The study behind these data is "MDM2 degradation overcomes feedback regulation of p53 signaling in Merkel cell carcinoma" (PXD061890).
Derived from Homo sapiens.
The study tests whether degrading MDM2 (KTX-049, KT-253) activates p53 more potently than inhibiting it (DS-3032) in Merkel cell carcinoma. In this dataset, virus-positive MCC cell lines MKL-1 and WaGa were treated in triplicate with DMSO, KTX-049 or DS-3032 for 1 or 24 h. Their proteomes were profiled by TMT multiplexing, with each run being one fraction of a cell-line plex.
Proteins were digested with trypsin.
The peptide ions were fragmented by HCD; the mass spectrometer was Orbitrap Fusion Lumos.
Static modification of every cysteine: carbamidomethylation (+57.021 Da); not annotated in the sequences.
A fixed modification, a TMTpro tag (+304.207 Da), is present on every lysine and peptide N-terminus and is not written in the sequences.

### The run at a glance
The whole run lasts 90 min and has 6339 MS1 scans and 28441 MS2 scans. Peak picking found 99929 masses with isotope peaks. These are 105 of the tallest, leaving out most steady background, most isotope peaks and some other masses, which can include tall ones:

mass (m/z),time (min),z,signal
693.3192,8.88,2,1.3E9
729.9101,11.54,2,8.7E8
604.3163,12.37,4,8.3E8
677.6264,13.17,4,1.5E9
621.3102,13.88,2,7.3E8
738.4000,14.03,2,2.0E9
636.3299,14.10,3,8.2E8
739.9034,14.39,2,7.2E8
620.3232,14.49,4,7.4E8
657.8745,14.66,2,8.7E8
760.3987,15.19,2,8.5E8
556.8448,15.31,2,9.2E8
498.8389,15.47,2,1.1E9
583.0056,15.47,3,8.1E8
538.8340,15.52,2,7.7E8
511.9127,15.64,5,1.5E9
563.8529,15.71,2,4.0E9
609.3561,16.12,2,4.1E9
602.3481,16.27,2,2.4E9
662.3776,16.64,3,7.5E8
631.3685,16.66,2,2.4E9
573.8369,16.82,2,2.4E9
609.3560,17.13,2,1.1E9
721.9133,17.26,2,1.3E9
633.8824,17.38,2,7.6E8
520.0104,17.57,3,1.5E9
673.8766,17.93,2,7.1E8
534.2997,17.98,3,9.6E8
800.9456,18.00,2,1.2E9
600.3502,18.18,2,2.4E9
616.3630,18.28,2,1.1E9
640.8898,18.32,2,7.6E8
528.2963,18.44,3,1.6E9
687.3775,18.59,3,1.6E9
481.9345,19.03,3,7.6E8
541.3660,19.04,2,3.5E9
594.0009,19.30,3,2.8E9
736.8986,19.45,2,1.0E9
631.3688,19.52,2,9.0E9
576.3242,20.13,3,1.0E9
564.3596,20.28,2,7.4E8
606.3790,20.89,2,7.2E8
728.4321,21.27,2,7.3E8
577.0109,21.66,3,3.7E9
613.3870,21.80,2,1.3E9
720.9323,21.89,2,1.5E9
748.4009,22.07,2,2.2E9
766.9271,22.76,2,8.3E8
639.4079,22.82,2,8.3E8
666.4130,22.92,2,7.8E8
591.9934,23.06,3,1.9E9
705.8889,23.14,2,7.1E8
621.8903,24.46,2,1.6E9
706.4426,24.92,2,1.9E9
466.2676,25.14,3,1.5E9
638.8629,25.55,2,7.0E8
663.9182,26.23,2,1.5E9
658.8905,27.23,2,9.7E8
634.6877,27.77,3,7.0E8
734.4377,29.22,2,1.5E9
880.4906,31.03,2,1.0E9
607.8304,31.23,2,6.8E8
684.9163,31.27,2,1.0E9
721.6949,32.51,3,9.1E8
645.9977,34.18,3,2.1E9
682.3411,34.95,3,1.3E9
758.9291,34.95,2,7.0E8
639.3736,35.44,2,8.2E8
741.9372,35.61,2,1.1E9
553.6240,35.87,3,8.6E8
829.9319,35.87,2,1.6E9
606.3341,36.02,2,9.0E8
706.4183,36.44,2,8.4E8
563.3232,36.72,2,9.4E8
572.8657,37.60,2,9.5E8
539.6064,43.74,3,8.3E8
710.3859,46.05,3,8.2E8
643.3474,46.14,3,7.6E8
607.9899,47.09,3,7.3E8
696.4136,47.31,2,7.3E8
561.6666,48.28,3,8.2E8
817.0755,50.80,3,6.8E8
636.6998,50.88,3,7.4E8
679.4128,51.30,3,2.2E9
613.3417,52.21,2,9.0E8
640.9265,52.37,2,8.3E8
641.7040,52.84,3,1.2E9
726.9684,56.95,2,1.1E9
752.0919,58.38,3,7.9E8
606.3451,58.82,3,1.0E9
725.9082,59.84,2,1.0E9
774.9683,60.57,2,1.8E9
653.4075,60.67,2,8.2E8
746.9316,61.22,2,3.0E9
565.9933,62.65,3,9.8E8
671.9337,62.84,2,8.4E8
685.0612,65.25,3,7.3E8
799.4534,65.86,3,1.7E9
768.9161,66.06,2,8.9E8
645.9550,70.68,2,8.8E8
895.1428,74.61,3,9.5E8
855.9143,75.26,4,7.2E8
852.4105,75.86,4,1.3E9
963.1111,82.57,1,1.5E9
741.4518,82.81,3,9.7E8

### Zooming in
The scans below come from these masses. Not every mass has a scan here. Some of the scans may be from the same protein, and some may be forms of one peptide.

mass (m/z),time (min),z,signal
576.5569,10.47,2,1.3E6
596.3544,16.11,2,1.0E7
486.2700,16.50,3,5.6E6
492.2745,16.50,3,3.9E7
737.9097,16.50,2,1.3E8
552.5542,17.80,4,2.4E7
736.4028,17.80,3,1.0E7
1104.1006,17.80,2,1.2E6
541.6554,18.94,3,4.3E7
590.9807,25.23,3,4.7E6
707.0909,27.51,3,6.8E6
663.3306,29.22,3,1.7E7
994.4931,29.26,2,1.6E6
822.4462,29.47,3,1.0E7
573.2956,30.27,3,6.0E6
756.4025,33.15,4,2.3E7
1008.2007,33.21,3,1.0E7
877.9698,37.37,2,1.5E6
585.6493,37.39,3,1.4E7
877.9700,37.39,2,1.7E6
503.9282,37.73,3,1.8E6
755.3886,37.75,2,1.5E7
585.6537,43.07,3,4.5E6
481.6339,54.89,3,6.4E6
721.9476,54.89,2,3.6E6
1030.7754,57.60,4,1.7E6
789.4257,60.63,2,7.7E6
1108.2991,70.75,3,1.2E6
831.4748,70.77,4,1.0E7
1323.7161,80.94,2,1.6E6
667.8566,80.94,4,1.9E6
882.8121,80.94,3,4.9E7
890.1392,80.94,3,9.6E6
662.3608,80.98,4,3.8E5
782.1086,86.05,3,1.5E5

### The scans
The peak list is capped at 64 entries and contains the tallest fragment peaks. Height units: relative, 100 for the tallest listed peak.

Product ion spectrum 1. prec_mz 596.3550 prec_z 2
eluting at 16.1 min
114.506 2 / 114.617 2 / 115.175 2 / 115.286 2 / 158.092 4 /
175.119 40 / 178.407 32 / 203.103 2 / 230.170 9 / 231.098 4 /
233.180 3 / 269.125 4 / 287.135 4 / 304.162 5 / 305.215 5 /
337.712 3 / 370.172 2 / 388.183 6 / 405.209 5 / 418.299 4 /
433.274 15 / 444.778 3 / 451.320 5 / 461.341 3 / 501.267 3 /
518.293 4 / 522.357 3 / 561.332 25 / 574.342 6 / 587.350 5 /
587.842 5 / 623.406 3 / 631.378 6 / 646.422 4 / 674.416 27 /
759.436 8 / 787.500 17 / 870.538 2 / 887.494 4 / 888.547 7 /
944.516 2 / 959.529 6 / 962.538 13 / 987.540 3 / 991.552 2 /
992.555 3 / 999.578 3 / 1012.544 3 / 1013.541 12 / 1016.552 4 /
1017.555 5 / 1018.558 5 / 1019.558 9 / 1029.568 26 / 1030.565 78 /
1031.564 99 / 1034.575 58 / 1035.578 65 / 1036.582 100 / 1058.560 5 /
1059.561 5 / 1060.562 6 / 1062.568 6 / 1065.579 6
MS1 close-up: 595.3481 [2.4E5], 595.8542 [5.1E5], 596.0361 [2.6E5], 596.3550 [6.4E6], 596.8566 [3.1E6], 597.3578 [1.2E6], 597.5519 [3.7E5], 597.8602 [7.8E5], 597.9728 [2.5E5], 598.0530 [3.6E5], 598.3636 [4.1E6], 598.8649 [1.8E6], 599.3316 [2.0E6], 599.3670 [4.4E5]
Best match: QQLLTER, almost certain
Peak annotations: 175.119 y1, 304.162 y2, 405.209 y3, 518.293 y4, 631.378 y5, 759.436 y6, 433.274 b1, 561.332 b2, 674.416 b3, 787.500 b4, 888.547 b5, 158.092 y1-NH3, 287.135 y2-NH3, 388.183 y3-NH3, 501.267 y4-NH3, 870.538 b5-H2O, 999.578 b6-H2O, 646.422 a3, 587.350 p-H2O++, 587.842 p-NH3++, 305.215 cleaved tag

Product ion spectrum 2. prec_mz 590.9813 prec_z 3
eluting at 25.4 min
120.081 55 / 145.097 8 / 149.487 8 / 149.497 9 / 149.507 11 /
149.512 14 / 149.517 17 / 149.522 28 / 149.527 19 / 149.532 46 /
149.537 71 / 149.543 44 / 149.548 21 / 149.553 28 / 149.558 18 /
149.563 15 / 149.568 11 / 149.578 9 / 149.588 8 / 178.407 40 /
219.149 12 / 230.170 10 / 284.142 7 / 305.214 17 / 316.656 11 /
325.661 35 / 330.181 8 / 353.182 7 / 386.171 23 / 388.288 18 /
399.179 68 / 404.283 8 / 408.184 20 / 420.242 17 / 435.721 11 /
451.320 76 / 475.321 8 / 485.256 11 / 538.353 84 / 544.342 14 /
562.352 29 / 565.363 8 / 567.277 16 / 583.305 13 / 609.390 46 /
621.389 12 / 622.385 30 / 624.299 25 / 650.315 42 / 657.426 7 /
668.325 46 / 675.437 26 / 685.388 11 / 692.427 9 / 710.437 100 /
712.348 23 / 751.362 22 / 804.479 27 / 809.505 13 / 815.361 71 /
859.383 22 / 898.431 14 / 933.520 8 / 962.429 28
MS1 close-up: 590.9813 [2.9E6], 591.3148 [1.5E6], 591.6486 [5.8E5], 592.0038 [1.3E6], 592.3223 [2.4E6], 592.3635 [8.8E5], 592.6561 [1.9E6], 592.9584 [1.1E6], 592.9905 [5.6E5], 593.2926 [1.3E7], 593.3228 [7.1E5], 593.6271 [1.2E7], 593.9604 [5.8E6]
Best match: DM(ox)TM(ox)FVTASK, almost certain
Peak annotations: 451.320 y1, 538.353 y2, 609.390 y3, 710.437 y4, 809.505 y5, 420.242 b1, 567.277 b2, 668.325 b3, 815.361 b4, 962.429 b5, 692.427 y4-H2O, 650.315 b3-H2O, 751.362 b4-CH4SO, 898.431 b5-CH4SO, 120.081 imm. F, 305.214 cleaved tag

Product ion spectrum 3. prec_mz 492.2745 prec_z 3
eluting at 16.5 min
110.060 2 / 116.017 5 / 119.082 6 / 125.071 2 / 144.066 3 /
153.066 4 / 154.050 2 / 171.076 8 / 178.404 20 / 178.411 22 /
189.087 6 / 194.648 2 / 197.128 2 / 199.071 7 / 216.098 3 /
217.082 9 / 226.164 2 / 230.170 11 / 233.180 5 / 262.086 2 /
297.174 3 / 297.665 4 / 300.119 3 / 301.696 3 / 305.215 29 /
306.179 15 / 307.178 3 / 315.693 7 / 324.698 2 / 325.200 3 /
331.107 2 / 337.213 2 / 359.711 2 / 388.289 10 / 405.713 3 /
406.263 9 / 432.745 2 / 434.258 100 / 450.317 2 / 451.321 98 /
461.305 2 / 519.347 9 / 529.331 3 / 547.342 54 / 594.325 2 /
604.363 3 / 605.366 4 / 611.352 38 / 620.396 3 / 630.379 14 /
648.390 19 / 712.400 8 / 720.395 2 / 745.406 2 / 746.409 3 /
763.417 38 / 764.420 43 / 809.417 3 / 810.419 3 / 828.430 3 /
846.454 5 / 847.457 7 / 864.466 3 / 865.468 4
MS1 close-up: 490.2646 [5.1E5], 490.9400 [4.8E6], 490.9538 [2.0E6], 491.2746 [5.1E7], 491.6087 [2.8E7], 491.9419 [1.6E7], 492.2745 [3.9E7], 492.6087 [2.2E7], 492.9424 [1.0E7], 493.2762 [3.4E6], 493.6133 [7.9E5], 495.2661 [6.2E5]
Best match: ELTDTCK, almost certain
Peak annotations: 451.321 y1, 226.164 y1++, 611.352 y2, 306.179 y2++, 712.400 y3, 434.258 b1, 547.342 b2, 648.390 b3, 763.417 b4, 864.466 b5, 594.325 y2-NH3, 297.665 y2-NH3++, 809.417 y4-H2O, 529.331 b2-H2O, 630.379 b3-H2O, 745.406 b4-H2O, 846.454 b5-H2O, 406.263 a1, 519.347 a2, 620.396 a3, 189.087 TD-CO internal, 199.071 TD-H2O internal, 217.082 TD internal, 262.086 TC internal, 305.215 cleaved tag

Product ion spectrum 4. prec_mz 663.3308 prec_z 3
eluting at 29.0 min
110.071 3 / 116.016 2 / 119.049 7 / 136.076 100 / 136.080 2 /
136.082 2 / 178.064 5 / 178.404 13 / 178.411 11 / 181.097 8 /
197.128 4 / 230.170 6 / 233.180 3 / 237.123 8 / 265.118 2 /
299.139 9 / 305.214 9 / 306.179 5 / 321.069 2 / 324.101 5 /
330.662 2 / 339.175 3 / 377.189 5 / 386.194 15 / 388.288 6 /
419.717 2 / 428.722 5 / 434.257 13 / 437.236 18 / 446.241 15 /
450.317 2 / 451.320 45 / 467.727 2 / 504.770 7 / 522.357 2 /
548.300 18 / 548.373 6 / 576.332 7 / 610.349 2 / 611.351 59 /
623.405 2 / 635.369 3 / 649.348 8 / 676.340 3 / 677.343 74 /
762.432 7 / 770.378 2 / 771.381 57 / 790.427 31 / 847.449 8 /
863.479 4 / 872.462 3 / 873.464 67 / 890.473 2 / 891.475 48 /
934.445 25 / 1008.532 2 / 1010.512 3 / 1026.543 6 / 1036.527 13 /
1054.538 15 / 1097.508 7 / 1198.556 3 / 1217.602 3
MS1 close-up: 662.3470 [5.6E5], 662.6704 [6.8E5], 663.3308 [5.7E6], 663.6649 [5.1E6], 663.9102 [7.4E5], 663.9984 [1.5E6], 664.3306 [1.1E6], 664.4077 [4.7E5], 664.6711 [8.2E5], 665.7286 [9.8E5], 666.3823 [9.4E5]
Best match: ENELTYYCCK, almost certain
Peak annotations: 451.320 y1, 611.351 y2, 306.179 y2++, 771.381 y3, 386.194 y3++, 934.445 y4, 467.727 y4++, 1097.508 y5, 1198.556 y6, 434.257 b1, 548.300 b2, 677.343 b3, 790.427 b4, 891.475 b5, 1054.538 b6, 1217.602 b7, 873.464 b5-H2O, 1036.527 b6-H2O, 649.348 a3, 762.432 a4, 863.479 a5, 1026.543 a6, 237.123 TY-CO internal, 265.118 TY internal, 321.069 CC internal, 324.101 YC internal, 136.076 imm. Y, 305.214 cleaved tag

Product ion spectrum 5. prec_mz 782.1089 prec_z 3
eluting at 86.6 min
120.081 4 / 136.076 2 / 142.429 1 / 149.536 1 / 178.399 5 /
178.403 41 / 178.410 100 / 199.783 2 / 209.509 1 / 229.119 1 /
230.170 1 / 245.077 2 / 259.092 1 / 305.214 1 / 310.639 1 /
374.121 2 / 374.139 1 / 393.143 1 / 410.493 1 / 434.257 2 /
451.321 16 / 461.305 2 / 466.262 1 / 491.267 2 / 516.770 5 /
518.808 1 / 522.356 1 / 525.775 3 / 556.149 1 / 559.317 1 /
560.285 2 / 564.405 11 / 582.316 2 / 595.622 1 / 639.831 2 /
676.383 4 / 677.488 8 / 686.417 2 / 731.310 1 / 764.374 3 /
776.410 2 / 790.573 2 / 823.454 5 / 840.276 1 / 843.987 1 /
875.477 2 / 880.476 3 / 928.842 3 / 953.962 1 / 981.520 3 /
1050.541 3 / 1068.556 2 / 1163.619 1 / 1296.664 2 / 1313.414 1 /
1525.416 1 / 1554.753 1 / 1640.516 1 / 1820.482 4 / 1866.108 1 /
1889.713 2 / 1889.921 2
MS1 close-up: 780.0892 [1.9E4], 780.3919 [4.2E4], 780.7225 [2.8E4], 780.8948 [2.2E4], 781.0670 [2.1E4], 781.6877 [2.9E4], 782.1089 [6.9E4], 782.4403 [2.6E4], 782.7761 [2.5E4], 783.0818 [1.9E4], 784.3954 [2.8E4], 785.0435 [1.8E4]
Best match: EIEFGTSLDEEIILK, almost certain
Peak annotations: 451.321 y1, 564.405 y2, 677.488 y3, 790.573 y4, 434.257 b1, 676.383 b3, 823.454 b4, 880.476 b5, 981.520 b6, 1068.556 b7, 1296.664 b9, 1554.753 b11, 1050.541 b7-H2O, 1163.619 b8-H2O, 374.121 DEE internal, 120.081 imm. F, 305.214 cleaved tag

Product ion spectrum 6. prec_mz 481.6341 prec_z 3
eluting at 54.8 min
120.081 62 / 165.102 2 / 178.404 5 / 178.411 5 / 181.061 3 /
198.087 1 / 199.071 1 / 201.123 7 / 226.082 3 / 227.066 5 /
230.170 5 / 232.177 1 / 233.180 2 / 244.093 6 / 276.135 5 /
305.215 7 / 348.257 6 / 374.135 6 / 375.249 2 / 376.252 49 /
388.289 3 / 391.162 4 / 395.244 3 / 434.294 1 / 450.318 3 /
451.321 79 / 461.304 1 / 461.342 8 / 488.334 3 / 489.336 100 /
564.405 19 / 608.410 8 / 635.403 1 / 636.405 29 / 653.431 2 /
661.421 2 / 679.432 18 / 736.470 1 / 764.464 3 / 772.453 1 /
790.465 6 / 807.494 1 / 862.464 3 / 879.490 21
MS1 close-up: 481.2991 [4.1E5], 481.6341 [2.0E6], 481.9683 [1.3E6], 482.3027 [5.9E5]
Best match: ALFQDIK, almost certain
Peak annotations: 451.321 y1, 564.405 y2, 679.432 y3, 807.494 y4, 376.252 b1, 489.336 b2, 636.405 b3, 764.464 b4, 879.490 b5, 434.294 y1-NH3, 661.421 y3-H2O, 790.465 y4-NH3, 395.244 y4-H2O++, 862.464 b5-NH3, 348.257 a1, 461.342 a2, 608.410 a3, 736.470 a4, 244.093 QD internal, 276.135 FQ internal, 391.162 FQD internal, 120.081 imm. F, 305.215 cleaved tag

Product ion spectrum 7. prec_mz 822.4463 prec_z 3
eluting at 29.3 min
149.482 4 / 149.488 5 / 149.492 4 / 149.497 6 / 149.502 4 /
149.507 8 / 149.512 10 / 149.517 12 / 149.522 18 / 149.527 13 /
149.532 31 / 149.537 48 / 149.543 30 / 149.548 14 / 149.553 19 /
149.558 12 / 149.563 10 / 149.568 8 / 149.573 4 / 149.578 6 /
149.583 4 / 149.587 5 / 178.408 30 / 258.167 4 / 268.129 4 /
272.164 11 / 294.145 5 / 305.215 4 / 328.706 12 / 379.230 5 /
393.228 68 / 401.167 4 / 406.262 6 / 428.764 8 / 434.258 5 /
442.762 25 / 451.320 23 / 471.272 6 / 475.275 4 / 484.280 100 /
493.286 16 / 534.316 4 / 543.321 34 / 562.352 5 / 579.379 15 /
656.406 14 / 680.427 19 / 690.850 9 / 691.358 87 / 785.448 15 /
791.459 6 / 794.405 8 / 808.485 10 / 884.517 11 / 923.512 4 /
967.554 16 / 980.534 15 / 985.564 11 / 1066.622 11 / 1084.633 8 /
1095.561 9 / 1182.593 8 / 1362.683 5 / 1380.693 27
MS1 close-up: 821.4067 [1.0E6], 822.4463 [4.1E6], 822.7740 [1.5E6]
Best match: THIEVTVPTSN(deam)GDQTQK via the M+1 peak, highly likely
Peak annotations: 451.320 y1, 579.379 y2, 680.427 y3, 808.485 y4, 923.512 y5, 980.534 y6, 1095.561 y7, 1182.593 y8, 1380.693 y10, 690.850 y10++, 406.262 b1, 543.321 b2, 272.164 b2++, 656.406 b3, 328.706 b3++, 785.448 b4, 393.228 b4++, 884.517 b5, 442.762 b5++, 985.564 b6, 493.286 b6++, 1084.633 b7, 562.352 y2-NH3, 791.459 y4-NH3, 1362.683 y10-H2O, 967.554 b6-H2O, 484.280 b6-H2O++, 1066.622 b7-H2O, 401.167 PTSN(deam) internal, 305.215 cleaved tag, 691.358 y10++ isotope

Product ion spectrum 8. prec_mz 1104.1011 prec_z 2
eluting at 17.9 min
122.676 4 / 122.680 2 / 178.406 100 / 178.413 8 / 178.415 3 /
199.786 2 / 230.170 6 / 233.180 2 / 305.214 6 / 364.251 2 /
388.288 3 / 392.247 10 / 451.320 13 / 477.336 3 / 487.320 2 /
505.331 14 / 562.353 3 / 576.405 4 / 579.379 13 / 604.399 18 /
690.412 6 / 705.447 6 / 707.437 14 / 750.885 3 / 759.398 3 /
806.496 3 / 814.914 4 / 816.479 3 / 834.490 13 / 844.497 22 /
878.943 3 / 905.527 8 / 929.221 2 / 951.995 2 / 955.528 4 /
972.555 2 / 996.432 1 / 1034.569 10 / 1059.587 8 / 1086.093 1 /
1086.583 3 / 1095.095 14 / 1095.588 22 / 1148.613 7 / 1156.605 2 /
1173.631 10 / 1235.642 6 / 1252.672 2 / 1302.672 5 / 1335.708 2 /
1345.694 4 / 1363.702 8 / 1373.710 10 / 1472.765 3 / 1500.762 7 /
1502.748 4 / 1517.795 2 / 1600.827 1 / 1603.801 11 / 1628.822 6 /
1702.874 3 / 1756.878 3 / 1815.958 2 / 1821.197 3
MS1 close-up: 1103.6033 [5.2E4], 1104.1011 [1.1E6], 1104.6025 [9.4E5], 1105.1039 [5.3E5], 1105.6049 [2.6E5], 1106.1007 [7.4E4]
Best match: SLVTEAENSQHQQK, almost certain
Peak annotations: 451.320 y1, 579.379 y2, 707.437 y3, 844.497 y4, 972.555 y5, 1059.587 y6, 1173.631 y7, 1302.672 y8, 1373.710 y9, 1502.748 y10, 1603.801 y11, 1702.874 y12, 1815.958 y13, 392.247 b1, 505.331 b2, 604.399 b3, 705.447 b4, 834.490 b5, 905.527 b6, 1034.569 b7, 1148.613 b8, 1235.642 b9, 1363.702 b10, 1500.762 b11, 750.885 b11++, 1628.822 b12, 814.914 b12++, 1756.878 b13, 878.943 b13++, 562.353 y2-NH3, 690.412 y3-NH3, 955.528 y5-NH3, 1156.605 y7-NH3, 487.320 b2-H2O, 816.479 b5-H2O, 1345.694 b10-H2O, 364.251 a1, 477.336 a2, 576.405 a3, 806.496 a5, 1335.708 a10, 1472.765 a11, 1600.827 a12, 1095.095 p-H2O++, 1095.588 p-NH3++, 305.214 cleaved tag

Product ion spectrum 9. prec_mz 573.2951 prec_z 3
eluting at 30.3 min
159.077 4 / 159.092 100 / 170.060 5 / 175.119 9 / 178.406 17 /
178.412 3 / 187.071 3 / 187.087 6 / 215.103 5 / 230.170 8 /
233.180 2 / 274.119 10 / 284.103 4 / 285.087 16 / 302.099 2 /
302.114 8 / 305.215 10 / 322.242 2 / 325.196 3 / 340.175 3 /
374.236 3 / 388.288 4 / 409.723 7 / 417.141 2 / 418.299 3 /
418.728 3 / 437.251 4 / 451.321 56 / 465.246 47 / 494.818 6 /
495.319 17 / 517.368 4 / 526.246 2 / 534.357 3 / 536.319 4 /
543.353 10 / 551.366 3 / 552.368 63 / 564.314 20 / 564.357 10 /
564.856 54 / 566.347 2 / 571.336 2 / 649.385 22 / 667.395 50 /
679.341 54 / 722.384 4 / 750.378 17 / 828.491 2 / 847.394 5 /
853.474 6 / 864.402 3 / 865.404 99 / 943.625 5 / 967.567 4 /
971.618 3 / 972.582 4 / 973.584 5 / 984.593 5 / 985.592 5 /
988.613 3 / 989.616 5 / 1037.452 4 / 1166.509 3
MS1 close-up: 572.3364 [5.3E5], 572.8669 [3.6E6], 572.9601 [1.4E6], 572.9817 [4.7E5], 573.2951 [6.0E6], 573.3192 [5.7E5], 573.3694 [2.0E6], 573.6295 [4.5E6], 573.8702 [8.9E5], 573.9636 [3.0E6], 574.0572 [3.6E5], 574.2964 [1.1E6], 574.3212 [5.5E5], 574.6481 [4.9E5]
Best match: CVDADWDTK, almost certain
Peak annotations: 451.321 y1, 552.368 y2, 667.395 y3, 853.474 y4, 465.246 b1, 564.314 b2, 679.341 b3, 750.378 b4, 865.404 b5, 1166.509 b7, 534.357 y2-H2O, 649.385 y3-H2O, 325.196 y3-H2O++, 418.728 y4-NH3++, 847.394 b5-H2O, 437.251 a1, 536.319 a2, 722.384 a4, 159.077 DA-CO internal, 187.071 DA internal, 215.103 VD internal, 274.119 DW-CO internal, 302.099 DAD internal, 302.114 DW internal, 417.141 DWD internal, 159.092 imm. W, 305.215 cleaved tag

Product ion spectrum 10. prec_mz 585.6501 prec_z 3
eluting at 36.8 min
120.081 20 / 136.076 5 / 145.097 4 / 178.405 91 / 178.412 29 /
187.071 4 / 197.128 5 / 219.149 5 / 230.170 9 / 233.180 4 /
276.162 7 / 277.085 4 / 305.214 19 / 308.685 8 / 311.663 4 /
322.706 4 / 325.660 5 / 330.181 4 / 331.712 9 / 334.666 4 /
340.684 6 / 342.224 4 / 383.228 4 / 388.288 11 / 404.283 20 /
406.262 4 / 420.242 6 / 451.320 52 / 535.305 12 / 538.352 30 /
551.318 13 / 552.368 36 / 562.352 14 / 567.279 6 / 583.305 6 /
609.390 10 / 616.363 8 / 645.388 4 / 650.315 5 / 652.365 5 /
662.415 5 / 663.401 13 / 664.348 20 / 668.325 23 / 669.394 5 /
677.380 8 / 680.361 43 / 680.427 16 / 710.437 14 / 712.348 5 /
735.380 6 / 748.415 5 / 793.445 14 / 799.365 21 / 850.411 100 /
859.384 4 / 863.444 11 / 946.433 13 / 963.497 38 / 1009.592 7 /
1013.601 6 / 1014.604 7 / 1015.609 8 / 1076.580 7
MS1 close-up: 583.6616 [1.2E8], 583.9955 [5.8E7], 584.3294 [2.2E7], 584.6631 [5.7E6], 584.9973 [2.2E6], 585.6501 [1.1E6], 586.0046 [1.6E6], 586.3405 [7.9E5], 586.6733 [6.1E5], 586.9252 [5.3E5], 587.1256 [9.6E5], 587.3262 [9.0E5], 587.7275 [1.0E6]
Compared with scan 2, the neutral mass is about 15.99 Da lighter. The peaks in common include that scan's b1, b2, b3, y1, y2, y3 and y4. Shifted by that mass: scan 2's b4 to 799.365, b5 to 946.433.
Best match: DM(ox)TMFVTASK, almost certain
Peak annotations: 451.320 y1, 538.352 y2, 609.390 y3, 710.437 y4, 420.242 b1, 567.279 b2, 668.325 b3, 799.365 b4, 946.433 b5, 535.305 y7-H2O++, 650.315 b3-H2O, 120.081 imm. F, 305.214 cleaved tag
Likely also present: TEEADLLQTK/3 at m/z 586.00, with 552.368 y2, 664.348 b3, 680.427 y3, 735.380 b4, 850.411 b5, 963.497 b6, 1076.580 b7

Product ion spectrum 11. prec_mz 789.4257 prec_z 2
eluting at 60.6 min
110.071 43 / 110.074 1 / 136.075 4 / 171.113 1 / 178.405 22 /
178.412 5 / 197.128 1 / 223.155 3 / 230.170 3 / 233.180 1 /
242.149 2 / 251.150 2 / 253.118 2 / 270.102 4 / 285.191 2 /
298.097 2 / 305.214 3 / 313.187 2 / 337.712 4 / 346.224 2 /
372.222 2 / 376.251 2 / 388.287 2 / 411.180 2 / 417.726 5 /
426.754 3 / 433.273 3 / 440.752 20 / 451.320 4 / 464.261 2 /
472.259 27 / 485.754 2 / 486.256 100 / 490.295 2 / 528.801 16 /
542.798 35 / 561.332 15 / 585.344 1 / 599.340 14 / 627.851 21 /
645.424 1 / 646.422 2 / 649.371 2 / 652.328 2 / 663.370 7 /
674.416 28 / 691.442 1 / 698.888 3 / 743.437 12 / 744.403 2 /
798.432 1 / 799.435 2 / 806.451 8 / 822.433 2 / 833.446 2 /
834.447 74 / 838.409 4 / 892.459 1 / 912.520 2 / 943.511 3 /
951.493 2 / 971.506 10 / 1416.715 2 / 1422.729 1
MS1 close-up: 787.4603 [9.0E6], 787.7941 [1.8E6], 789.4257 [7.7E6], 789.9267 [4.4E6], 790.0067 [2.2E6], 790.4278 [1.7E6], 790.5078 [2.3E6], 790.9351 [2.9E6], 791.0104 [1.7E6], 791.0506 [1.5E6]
Best match: AGGALCHILGAAY, almost certain
Peak annotations: 253.118 y2, 744.403 y7, 376.251 b1, 433.273 b2, 490.295 b3, 561.332 b4, 674.416 b5, 834.447 b6, 971.506 b7, 486.256 b7++, 542.798 b8++, 599.340 b9++, 627.851 b10++, 663.370 b11++, 698.888 b12++, 646.422 a5, 806.451 a6, 943.511 a7, 171.113 LG internal, 223.155 HI-CO internal, 242.149 GAL internal, 251.150 HI internal, 270.102 CH-CO internal, 298.097 CH internal, 313.187 LGAA internal, 411.180 LCH internal, 110.071 imm. H, 136.075 imm. Y, 305.214 cleaved tag

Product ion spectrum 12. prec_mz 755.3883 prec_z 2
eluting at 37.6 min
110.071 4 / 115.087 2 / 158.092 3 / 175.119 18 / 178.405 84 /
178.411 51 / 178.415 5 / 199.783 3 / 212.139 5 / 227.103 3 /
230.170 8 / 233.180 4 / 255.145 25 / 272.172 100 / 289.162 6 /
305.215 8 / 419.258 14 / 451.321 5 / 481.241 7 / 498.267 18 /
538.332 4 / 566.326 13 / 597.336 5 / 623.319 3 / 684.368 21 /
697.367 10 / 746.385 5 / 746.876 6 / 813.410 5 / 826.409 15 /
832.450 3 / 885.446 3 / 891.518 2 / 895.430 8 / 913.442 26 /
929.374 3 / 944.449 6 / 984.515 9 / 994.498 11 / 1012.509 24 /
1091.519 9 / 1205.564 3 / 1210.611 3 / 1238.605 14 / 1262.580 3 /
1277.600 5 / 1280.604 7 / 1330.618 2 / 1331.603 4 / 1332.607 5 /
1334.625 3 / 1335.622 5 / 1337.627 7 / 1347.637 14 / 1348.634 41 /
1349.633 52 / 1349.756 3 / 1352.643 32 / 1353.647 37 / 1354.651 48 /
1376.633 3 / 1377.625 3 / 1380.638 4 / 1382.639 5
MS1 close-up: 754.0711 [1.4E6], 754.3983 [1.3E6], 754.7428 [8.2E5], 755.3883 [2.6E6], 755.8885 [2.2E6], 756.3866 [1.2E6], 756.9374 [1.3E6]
Best match: NFMESVPEPR, almost certain
Peak annotations: 175.119 y1, 272.172 y2, 498.267 y4, 597.336 y5, 684.368 y6, 813.410 y7, 944.449 y8, 1091.519 y9, 419.258 b1, 566.326 b2, 697.367 b3, 826.409 b4, 913.442 b5, 1012.509 b6, 1238.605 b8, 158.092 y1-NH3, 255.145 y2-NH3, 481.241 y4-NH3, 895.430 b5-H2O, 994.498 b6-H2O, 538.332 a2, 885.446 a5, 984.515 a6, 1210.611 a8, 746.385 p-H2O++, 746.876 p-NH3++, 227.103 PE internal, 305.215 cleaved tag

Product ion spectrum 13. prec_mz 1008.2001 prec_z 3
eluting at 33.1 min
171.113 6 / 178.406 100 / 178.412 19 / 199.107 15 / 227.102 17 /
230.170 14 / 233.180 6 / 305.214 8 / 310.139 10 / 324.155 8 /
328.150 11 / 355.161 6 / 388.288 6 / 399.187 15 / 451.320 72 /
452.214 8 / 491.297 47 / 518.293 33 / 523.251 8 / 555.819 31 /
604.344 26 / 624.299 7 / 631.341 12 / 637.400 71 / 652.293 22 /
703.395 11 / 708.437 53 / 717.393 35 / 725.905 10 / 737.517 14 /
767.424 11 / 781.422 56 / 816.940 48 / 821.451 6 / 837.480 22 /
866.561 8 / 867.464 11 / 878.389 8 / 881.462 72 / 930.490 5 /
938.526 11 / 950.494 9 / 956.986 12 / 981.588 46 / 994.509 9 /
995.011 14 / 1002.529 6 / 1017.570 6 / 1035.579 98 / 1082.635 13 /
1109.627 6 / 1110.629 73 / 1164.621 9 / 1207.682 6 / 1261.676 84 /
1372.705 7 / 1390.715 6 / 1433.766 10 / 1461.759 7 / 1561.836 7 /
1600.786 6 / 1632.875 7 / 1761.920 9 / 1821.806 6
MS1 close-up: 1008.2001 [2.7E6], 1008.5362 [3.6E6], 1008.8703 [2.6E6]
Best match: KEDEPPEQAEPEPTEAWK, almost certain
Peak annotations: 451.320 y1, 637.400 y2, 708.437 y3, 837.480 y4, 938.526 y5, 1035.579 y6, 518.293 y6++, 1164.621 y7, 1261.676 y8, 631.341 y8++, 1390.715 y9, 1461.759 y10, 956.986 y14++, 737.517 b1, 866.561 b2, 981.588 b3, 491.297 b3++, 1110.629 b4, 555.819 b4++, 1207.682 b5, 604.344 b5++, 1433.766 b7, 717.393 b7++, 1561.836 b8, 781.422 b8++, 1632.875 b9, 816.940 b9++, 1761.920 b10, 881.462 b10++, 994.509 b12++, 1017.570 y6-H2O, 1372.705 y9-H2O, 1082.635 a4, 1002.529 p-NH3+++, 171.113 PT-CO internal, 199.107 PT internal, 227.102 EP internal, 310.139 EPT-H2O internal, 324.155 EPP internal, 328.150 EPT internal, 355.161 PEQ internal, 399.187 PTEA internal, 452.214 PPEQ internal, 523.251 PPEQA internal, 652.293 PPEQAE internal, 305.214 cleaved tag, 995.011 b12++ isotope

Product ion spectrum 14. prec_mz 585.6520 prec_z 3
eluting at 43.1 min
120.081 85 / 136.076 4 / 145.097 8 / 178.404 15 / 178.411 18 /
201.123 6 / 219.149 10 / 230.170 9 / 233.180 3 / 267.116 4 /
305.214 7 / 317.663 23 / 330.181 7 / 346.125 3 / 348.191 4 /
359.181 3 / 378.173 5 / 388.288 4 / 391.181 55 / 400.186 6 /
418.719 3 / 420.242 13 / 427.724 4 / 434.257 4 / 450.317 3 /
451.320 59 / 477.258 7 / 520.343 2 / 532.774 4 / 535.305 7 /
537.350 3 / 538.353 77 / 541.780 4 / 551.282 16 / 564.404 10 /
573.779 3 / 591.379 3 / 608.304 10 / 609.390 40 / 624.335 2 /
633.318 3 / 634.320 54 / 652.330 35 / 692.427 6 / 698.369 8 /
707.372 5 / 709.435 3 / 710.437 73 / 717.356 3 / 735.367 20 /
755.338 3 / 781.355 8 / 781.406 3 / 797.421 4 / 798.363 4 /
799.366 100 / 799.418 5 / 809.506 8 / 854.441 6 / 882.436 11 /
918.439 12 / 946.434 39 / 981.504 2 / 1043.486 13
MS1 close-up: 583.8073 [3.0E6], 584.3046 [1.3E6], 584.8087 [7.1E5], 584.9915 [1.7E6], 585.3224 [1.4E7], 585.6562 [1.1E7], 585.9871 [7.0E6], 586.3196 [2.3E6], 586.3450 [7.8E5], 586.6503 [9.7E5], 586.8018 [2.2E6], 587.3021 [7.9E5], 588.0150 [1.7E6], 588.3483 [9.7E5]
Same precursor as scan 10, but 6 min later. A modification may sit on another residue here, which would move the fragments between the two sites. The peaks in common include that scan's b1, b4, b5, y1, y2, y3 and y4.
Best match: DMTM(ox)FVTASK, almost certain
Peak annotations: 451.320 y1, 538.353 y2, 609.390 y3, 710.437 y4, 809.506 y5, 420.242 b1, 551.282 b2, 652.330 b3, 799.366 b4, 946.434 b5, 520.343 y2-H2O, 591.379 y3-H2O, 692.427 y4-H2O, 634.320 b3-H2O, 735.367 b4-CH4SO, 781.355 b4-H2O, 882.436 b5-CH4SO, 981.504 b6-CH4SO, 624.335 a3, 918.439 a5, 201.123 VT internal, 330.181 FVT-H2O internal, 348.191 FVT internal, 120.081 imm. F, 305.214 cleaved tag

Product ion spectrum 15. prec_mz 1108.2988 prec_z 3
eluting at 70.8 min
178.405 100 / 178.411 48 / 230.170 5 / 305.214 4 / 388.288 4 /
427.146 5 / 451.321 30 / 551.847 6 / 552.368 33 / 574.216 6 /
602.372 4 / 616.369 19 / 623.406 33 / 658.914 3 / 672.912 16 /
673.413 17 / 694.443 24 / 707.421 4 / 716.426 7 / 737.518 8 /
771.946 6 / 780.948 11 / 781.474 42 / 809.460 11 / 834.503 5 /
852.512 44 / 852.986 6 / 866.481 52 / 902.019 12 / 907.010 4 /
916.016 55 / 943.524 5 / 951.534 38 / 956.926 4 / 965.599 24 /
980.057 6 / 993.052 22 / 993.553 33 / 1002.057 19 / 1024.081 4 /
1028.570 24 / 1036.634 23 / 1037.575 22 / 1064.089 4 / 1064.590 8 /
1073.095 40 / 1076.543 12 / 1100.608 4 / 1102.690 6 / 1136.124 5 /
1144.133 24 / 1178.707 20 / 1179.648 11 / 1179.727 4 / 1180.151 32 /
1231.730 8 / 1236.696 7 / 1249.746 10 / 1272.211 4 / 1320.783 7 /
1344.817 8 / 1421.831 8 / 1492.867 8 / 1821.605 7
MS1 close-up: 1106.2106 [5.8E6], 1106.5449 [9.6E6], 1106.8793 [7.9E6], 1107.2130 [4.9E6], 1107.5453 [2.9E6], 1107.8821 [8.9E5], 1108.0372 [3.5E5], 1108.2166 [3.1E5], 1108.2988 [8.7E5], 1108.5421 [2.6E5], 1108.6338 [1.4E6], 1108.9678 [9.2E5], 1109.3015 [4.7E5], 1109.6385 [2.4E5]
Best match: KVEHEISEGNVATAAAAALASAATK, almost certain
Peak annotations: 451.321 y1, 552.368 y2, 623.406 y3, 694.443 y4, 781.474 y5, 852.512 y6, 965.599 y7, 1036.634 y8, 1178.707 y10, 1249.746 y11, 1320.783 y12, 1421.831 y13, 1492.867 y14, 737.518 b1, 1102.690 b4, 551.847 b4++, 1231.730 b5, 616.369 b5++, 1344.817 b6, 672.912 b6++, 716.426 b7++, 780.948 b8++, 809.460 b9++, 866.481 b10++, 916.016 b11++, 951.534 b12++, 1002.057 b13++, 1037.575 b14++, 1073.095 b15++, 1144.133 b17++, 1179.648 b18++, 834.503 y6-H2O, 707.421 b7-H2O++, 771.946 b8-H2O++, 907.010 b11-H2O++, 993.052 b13-H2O++, 993.553 b13-NH3++, 1028.570 b14-H2O++, 1064.089 b15-H2O++, 1064.590 b15-NH3++, 305.214 cleaved tag, 673.413 b6++ isotope

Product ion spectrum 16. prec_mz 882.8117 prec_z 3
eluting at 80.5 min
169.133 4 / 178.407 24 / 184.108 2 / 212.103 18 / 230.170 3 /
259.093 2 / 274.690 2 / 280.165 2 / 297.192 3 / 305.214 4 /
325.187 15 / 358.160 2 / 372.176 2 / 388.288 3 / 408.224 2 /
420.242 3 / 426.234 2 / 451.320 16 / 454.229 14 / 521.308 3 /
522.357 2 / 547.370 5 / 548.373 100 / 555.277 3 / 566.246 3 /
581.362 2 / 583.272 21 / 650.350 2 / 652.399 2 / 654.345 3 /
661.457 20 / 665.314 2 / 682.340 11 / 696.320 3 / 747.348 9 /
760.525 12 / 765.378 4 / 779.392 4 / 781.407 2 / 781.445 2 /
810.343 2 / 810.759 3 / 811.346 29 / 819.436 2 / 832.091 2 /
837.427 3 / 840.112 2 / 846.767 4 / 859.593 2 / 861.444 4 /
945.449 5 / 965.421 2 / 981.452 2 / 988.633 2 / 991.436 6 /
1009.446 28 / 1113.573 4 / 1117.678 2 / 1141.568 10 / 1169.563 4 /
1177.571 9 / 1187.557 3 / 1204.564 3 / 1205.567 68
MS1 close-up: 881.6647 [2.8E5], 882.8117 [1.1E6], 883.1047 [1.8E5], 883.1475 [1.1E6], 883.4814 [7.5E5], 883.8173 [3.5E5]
Best match: DM(ox)EDPTPVPNIEEVVLPK, almost certain
Peak annotations: 451.320 y1, 548.373 y2, 274.690 y2++, 661.457 y3, 760.525 y4, 859.593 y5, 988.633 y6, 1117.678 y7, 420.242 b1, 696.320 b3, 811.346 b4, 1009.446 b6, 1205.567 b8, 747.348 b4-CH4SO, 945.449 b6-CH4SO, 991.436 b6-H2O, 1141.568 b8-CH4SO, 1187.557 b8-H2O, 981.452 a6, 1177.571 a8, 184.108 PN-CO internal, 212.103 PN internal, 259.093 EE internal, 325.187 PNI internal, 358.160 EEV internal, 372.176 IEE internal, 408.224 PVPN internal, 454.229 PNIE internal, 521.308 PVPNI internal, 583.272 PNIEE internal, 650.350 PVPNIE internal, 682.340 PNIEEV internal, 305.214 cleaved tag

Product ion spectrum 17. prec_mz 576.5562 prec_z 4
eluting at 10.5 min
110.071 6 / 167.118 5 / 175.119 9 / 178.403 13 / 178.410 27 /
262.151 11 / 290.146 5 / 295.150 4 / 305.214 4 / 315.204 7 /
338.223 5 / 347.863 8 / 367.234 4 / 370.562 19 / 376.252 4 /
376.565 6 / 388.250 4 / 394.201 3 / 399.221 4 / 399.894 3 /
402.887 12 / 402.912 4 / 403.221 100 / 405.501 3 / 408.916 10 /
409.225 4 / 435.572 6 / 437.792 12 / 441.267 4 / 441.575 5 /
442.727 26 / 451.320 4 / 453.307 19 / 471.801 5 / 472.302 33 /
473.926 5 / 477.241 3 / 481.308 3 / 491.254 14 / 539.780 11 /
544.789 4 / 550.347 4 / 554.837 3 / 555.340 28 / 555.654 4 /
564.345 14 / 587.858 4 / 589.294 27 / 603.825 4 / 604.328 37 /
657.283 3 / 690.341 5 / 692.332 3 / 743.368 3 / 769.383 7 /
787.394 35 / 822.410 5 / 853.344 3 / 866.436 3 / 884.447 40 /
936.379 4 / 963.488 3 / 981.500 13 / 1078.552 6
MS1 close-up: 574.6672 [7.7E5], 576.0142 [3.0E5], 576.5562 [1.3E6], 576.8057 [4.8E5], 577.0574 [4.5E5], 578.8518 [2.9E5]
Best match: KHS(ph)PSPPPPTPTESR, more likely than not / KHSPS(ph)PPPPTPTESR, less likely
Peak annotations under the best match: 175.119 y1, 262.151 y2, 589.294 y5, 295.150 y5++, 690.341 y6, 787.394 y7, 394.201 y7++, 884.447 y8, 442.727 y8++, 981.500 y9, 491.254 y9++, 1078.552 y10, 539.780 y10++, 437.792 b2++, 347.863 b3+++, 409.225 b5+++, 441.575 b6+++, 473.926 b7+++, 769.383 y7-H2O, 866.436 y8-H2O, 963.488 y9-H2O, 472.302 b3-H3PO4++, 564.345 b5-H3PO4++, 604.328 b5-H2O++, 110.071 imm. H, 305.214 cleaved tag

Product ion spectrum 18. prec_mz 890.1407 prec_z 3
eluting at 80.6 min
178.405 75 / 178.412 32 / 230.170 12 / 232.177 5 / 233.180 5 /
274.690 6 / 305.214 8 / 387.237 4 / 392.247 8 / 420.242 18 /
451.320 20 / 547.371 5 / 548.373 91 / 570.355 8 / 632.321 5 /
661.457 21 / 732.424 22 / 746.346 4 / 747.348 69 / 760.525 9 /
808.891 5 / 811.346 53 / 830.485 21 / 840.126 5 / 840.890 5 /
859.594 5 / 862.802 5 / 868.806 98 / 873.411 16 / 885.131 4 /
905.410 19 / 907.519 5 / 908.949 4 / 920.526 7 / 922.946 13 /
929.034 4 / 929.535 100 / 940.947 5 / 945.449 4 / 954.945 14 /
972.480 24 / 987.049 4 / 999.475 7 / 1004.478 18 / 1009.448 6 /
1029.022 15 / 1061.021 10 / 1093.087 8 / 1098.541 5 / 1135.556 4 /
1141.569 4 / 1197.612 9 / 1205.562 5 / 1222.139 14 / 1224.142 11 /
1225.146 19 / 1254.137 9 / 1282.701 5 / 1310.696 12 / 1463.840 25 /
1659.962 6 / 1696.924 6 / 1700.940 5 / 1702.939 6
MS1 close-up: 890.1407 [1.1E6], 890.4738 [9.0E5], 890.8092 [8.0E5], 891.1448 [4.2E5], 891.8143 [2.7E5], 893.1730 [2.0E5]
Against scan 16, the neutral mass is about 21.99 Da heavier. Recurring here: scan 16's b6, b8, y1, y2, y2++, y3, y4 and y5.
Best match: DM(ox)EDPTPVPNIEEVVLPK and a sodium ion in place of a proton (+21.982 Da), position not fixed by the fragments, highly likely
Peak annotations: 451.320 y1, 548.373 y2, 274.690 y2++, 661.457 y3, 760.525 y4, 859.594 y5, 1463.840 y10, 732.424 y10++, 1659.962 y12, 830.485 y12++, 929.535 y14++, 987.049 y15++, 420.242 b1, 811.346 b4, 1009.448 b6, 1205.562 b8, 920.526 y14-H2O++, 632.321 b3-CH4SO, 747.348 b4-CH4SO, 945.449 b6-CH4SO, 1141.569 b8-CH4SO, 392.247 a1, 868.806 p-CH4SO+++, 305.214 cleaved tag

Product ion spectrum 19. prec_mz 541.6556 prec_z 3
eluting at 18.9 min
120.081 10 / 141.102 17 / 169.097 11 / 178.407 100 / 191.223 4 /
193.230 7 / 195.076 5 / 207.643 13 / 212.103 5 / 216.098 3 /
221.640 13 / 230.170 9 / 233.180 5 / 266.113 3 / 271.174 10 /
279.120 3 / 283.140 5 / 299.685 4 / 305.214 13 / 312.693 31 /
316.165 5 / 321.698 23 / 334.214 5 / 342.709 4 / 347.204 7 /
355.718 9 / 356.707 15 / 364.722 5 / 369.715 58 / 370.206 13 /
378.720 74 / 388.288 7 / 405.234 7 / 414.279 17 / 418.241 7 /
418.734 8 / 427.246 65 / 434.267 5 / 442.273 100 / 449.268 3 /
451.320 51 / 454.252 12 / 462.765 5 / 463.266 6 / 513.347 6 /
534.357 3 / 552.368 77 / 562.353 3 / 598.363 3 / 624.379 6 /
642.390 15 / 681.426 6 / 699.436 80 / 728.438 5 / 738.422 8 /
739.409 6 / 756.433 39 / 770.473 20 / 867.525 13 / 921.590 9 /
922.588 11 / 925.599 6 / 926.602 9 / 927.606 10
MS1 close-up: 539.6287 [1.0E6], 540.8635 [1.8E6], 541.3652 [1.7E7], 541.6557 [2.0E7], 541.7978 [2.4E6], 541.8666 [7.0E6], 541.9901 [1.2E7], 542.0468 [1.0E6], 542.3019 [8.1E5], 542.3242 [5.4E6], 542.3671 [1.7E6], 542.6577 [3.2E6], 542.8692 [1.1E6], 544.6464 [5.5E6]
Best match: HVTNPAFTK, almost certain
Peak annotations: 451.320 y1, 552.368 y2, 699.436 y3, 770.473 y4, 867.525 y5, 434.267 y5++, 442.273 b1, 221.640 b1++, 271.174 b2++, 642.390 b3, 321.698 b3++, 756.433 b4, 378.720 b4++, 427.246 b5++, 462.765 b6++, 534.357 y2-H2O, 681.426 y3-H2O, 624.379 b3-H2O, 312.693 b3-H2O++, 738.422 b4-H2O, 739.409 b4-NH3, 369.715 b4-H2O++, 370.206 b4-NH3++, 418.241 b5-H2O++, 418.734 b5-NH3++, 454.252 b6-NH3++, 414.279 a1, 513.347 a2, 728.438 a4, 141.102 PA-CO internal, 169.097 PA internal, 212.103 NP internal, 216.098 TN internal, 283.140 NPA internal, 316.165 PAF internal, 120.081 imm. F, 305.214 cleaved tag, 463.266 b6++ isotope

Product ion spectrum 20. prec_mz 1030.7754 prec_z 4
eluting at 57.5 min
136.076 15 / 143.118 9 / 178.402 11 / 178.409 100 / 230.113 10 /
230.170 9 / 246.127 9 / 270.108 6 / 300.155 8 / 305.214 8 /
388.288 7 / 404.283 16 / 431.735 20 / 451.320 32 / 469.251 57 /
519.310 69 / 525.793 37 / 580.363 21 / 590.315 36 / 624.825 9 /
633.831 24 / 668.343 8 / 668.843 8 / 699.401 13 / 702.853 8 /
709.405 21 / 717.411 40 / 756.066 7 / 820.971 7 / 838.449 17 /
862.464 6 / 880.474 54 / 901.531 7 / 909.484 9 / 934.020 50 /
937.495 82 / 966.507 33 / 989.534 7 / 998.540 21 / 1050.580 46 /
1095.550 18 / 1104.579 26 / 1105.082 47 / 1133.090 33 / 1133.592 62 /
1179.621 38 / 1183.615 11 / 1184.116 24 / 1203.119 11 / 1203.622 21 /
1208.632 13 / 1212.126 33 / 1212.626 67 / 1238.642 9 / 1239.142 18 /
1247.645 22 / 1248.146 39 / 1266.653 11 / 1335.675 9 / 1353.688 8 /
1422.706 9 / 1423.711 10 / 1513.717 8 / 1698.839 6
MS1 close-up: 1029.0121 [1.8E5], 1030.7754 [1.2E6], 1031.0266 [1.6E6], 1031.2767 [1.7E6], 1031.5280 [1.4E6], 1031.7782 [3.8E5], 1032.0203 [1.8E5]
Best match: VDPTYGLESSCIAGTGPDEPEKLEGAEEEK, almost certain
Peak annotations: 451.320 y1, 580.363 y2, 709.405 y3, 838.449 y4, 909.484 y5, 966.507 y6, 1095.550 y7, 1208.632 y8, 820.971 y9++, 934.020 y11++, 998.540 y12++, 1104.579 y14++, 1133.090 y15++, 1183.615 y16++, 1212.126 y17++, 1247.645 y18++, 404.283 b1, 519.310 b2, 717.411 b4, 880.474 b5, 937.495 b6, 1050.580 b7, 1179.621 b8, 1266.653 b9, 1353.688 b10, 1513.717 b11, 989.534 y12-H2O++, 1203.119 y17-H2O++, 1203.622 y17-NH3++, 1238.642 y18-H2O++, 1239.142 y18-NH3++, 699.401 b4-H2O, 862.464 b5-H2O, 1335.675 b10-H2O, 230.113 AGT internal, 270.108 GPD internal, 300.155 GLE internal, 901.531 PEKLE internal, 136.076 imm. Y, 305.214 cleaved tag, 1105.082 y14++ isotope, 1133.592 y15++ isotope, 1184.116 y16++ isotope, 1212.626 y17++ isotope, 1248.146 y18++ isotope

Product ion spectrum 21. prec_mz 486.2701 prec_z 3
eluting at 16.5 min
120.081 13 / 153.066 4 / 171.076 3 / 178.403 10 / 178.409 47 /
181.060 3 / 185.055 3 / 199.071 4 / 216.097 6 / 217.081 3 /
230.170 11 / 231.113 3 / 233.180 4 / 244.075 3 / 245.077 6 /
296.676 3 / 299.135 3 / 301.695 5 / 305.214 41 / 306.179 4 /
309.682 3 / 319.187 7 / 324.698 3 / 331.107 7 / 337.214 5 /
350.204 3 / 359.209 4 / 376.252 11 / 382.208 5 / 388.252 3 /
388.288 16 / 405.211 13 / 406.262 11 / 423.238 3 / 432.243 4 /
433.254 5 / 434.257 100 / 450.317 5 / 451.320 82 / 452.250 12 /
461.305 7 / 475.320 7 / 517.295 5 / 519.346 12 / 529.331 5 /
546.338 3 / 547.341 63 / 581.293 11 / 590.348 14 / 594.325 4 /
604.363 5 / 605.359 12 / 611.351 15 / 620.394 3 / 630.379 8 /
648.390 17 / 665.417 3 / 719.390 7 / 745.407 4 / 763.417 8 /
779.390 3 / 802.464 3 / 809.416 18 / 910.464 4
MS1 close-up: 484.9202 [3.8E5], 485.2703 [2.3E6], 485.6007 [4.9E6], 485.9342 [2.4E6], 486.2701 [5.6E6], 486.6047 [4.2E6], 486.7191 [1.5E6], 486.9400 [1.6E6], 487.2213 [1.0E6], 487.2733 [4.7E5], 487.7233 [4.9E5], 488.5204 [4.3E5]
Against scan 3, the neutral mass is about 18.01 Da lighter. Shared peaks include that scan's b1, b2, b3, b4, y1, y2 and y2++.
Best match: ELTDT(-h2o)CK, highly likely
Peak annotations: 451.320 y1, 611.351 y2, 306.179 y2++, 809.416 y4, 405.211 y4++, 910.464 y5, 434.257 b1, 547.341 b2, 648.390 b3, 763.417 b4, 594.325 y2-NH3, 529.331 b2-H2O, 630.379 b3-H2O, 745.407 b4-H2O, 406.262 a1, 519.346 a2, 620.394 a3, 171.076 DT(-h2o)-CO internal, 181.060 DT(-h2o)-H2O internal, 199.071 DT(-h2o) internal, 217.081 TD internal, 244.075 T(-h2o)C internal, 305.214 cleaved tag

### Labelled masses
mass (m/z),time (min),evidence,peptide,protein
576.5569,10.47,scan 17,KHS(ph)PSPPPPTPTESR (site uncertain),SMARCC1
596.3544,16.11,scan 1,QQLLTER,SMARCC1
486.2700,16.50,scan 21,ELTDT(-h2o)CK,SMARCC1
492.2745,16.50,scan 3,ELTDTCK,SMARCC1
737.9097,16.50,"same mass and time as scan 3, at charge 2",ELTDTCK,SMARCC1
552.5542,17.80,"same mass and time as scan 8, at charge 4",SLVTEAENSQHQQK,EPB41
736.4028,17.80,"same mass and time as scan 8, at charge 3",SLVTEAENSQHQQK,EPB41
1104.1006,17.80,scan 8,SLVTEAENSQHQQK,EPB41
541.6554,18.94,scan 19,HVTNPAFTK,SMARCC1
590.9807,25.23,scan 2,DM(ox)TM(ox)FVTASK,EIF3I
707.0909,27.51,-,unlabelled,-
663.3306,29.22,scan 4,ENELTYYCCK,CD59
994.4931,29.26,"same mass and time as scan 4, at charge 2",ENELTYYCCK,CD59
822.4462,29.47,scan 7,THIEVTVPTSN(deam)GDQTQK via the M+1 peak,EPB41
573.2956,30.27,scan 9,CVDADWDTK,EIF3I
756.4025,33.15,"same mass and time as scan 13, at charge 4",KEDEPPEQAEPEPTEAWK,EPB41
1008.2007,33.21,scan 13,KEDEPPEQAEPEPTEAWK,EPB41
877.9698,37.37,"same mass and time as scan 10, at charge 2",DM(ox)TMFVTASK,EIF3I
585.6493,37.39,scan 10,DM(ox)TMFVTASK,EIF3I
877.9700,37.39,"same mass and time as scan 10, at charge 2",DM(ox)TMFVTASK,EIF3I
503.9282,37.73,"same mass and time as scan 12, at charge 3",NFMESVPEPR,EPB41
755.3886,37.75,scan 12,NFMESVPEPR,EPB41
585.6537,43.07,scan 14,DMTM(ox)FVTASK,EIF3I
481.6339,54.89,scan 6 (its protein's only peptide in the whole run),ALFQDIK,FTL (rests on one peptide)
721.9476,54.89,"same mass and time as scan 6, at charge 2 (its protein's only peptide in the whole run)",ALFQDIK,FTL (rests on one peptide)
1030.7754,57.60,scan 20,VDPTYGLESSCIAGTGPDEPEKLEGAEEEK,SMARCC1
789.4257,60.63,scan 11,AGGALCHILGAAY,SMARCC1
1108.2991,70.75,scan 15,KVEHEISEGNVATAAAAALASAATK,SMARCC1
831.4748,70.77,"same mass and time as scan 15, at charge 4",KVEHEISEGNVATAAAAALASAATK,SMARCC1
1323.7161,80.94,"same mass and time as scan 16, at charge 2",DM(ox)EDPTPVPNIEEVVLPK,SMARCC1
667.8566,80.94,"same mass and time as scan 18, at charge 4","DM(ox)EDPTPVPNIEEVVLPK and a sodium ion in place of a proton (+21.982 Da), position not fixed by the fragments",SMARCC1
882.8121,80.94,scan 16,DM(ox)EDPTPVPNIEEVVLPK,SMARCC1
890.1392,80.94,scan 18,"DM(ox)EDPTPVPNIEEVVLPK and a sodium ion in place of a proton (+21.982 Da), position not fixed by the fragments",SMARCC1
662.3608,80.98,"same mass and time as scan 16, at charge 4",DM(ox)EDPTPVPNIEEVVLPK,SMARCC1
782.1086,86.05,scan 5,EIEFGTSLDEEIILK,EPB41

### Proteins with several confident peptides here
- Scans 1, 3, 11, 15, 16, 17, 18, 19, 20 and 21: 8 peptides of SWI/SNF complex subunit SMARCC1 (SMARCC1, Q92922). These scans cover residues 95-103, 114-126, 326-340, 370-387, 751-780, 840-846, 856-880 and 933-939 of its 1105 residues.
- Scans 2, 9, 10 and 14: 2 peptides of Eukaryotic translation initiation factor 3 subunit I (EIF3I, Q13347). These scans cover residues 57-65 and 199-208 of its 325 residues.
- Scans 5, 7, 8, 12 and 13: 5 peptides of Protein 4.1 (EPB41, P11171). These scans cover residues 6-19, 115-129, 598-615, 619-635 and 691-700 of its 864 residues.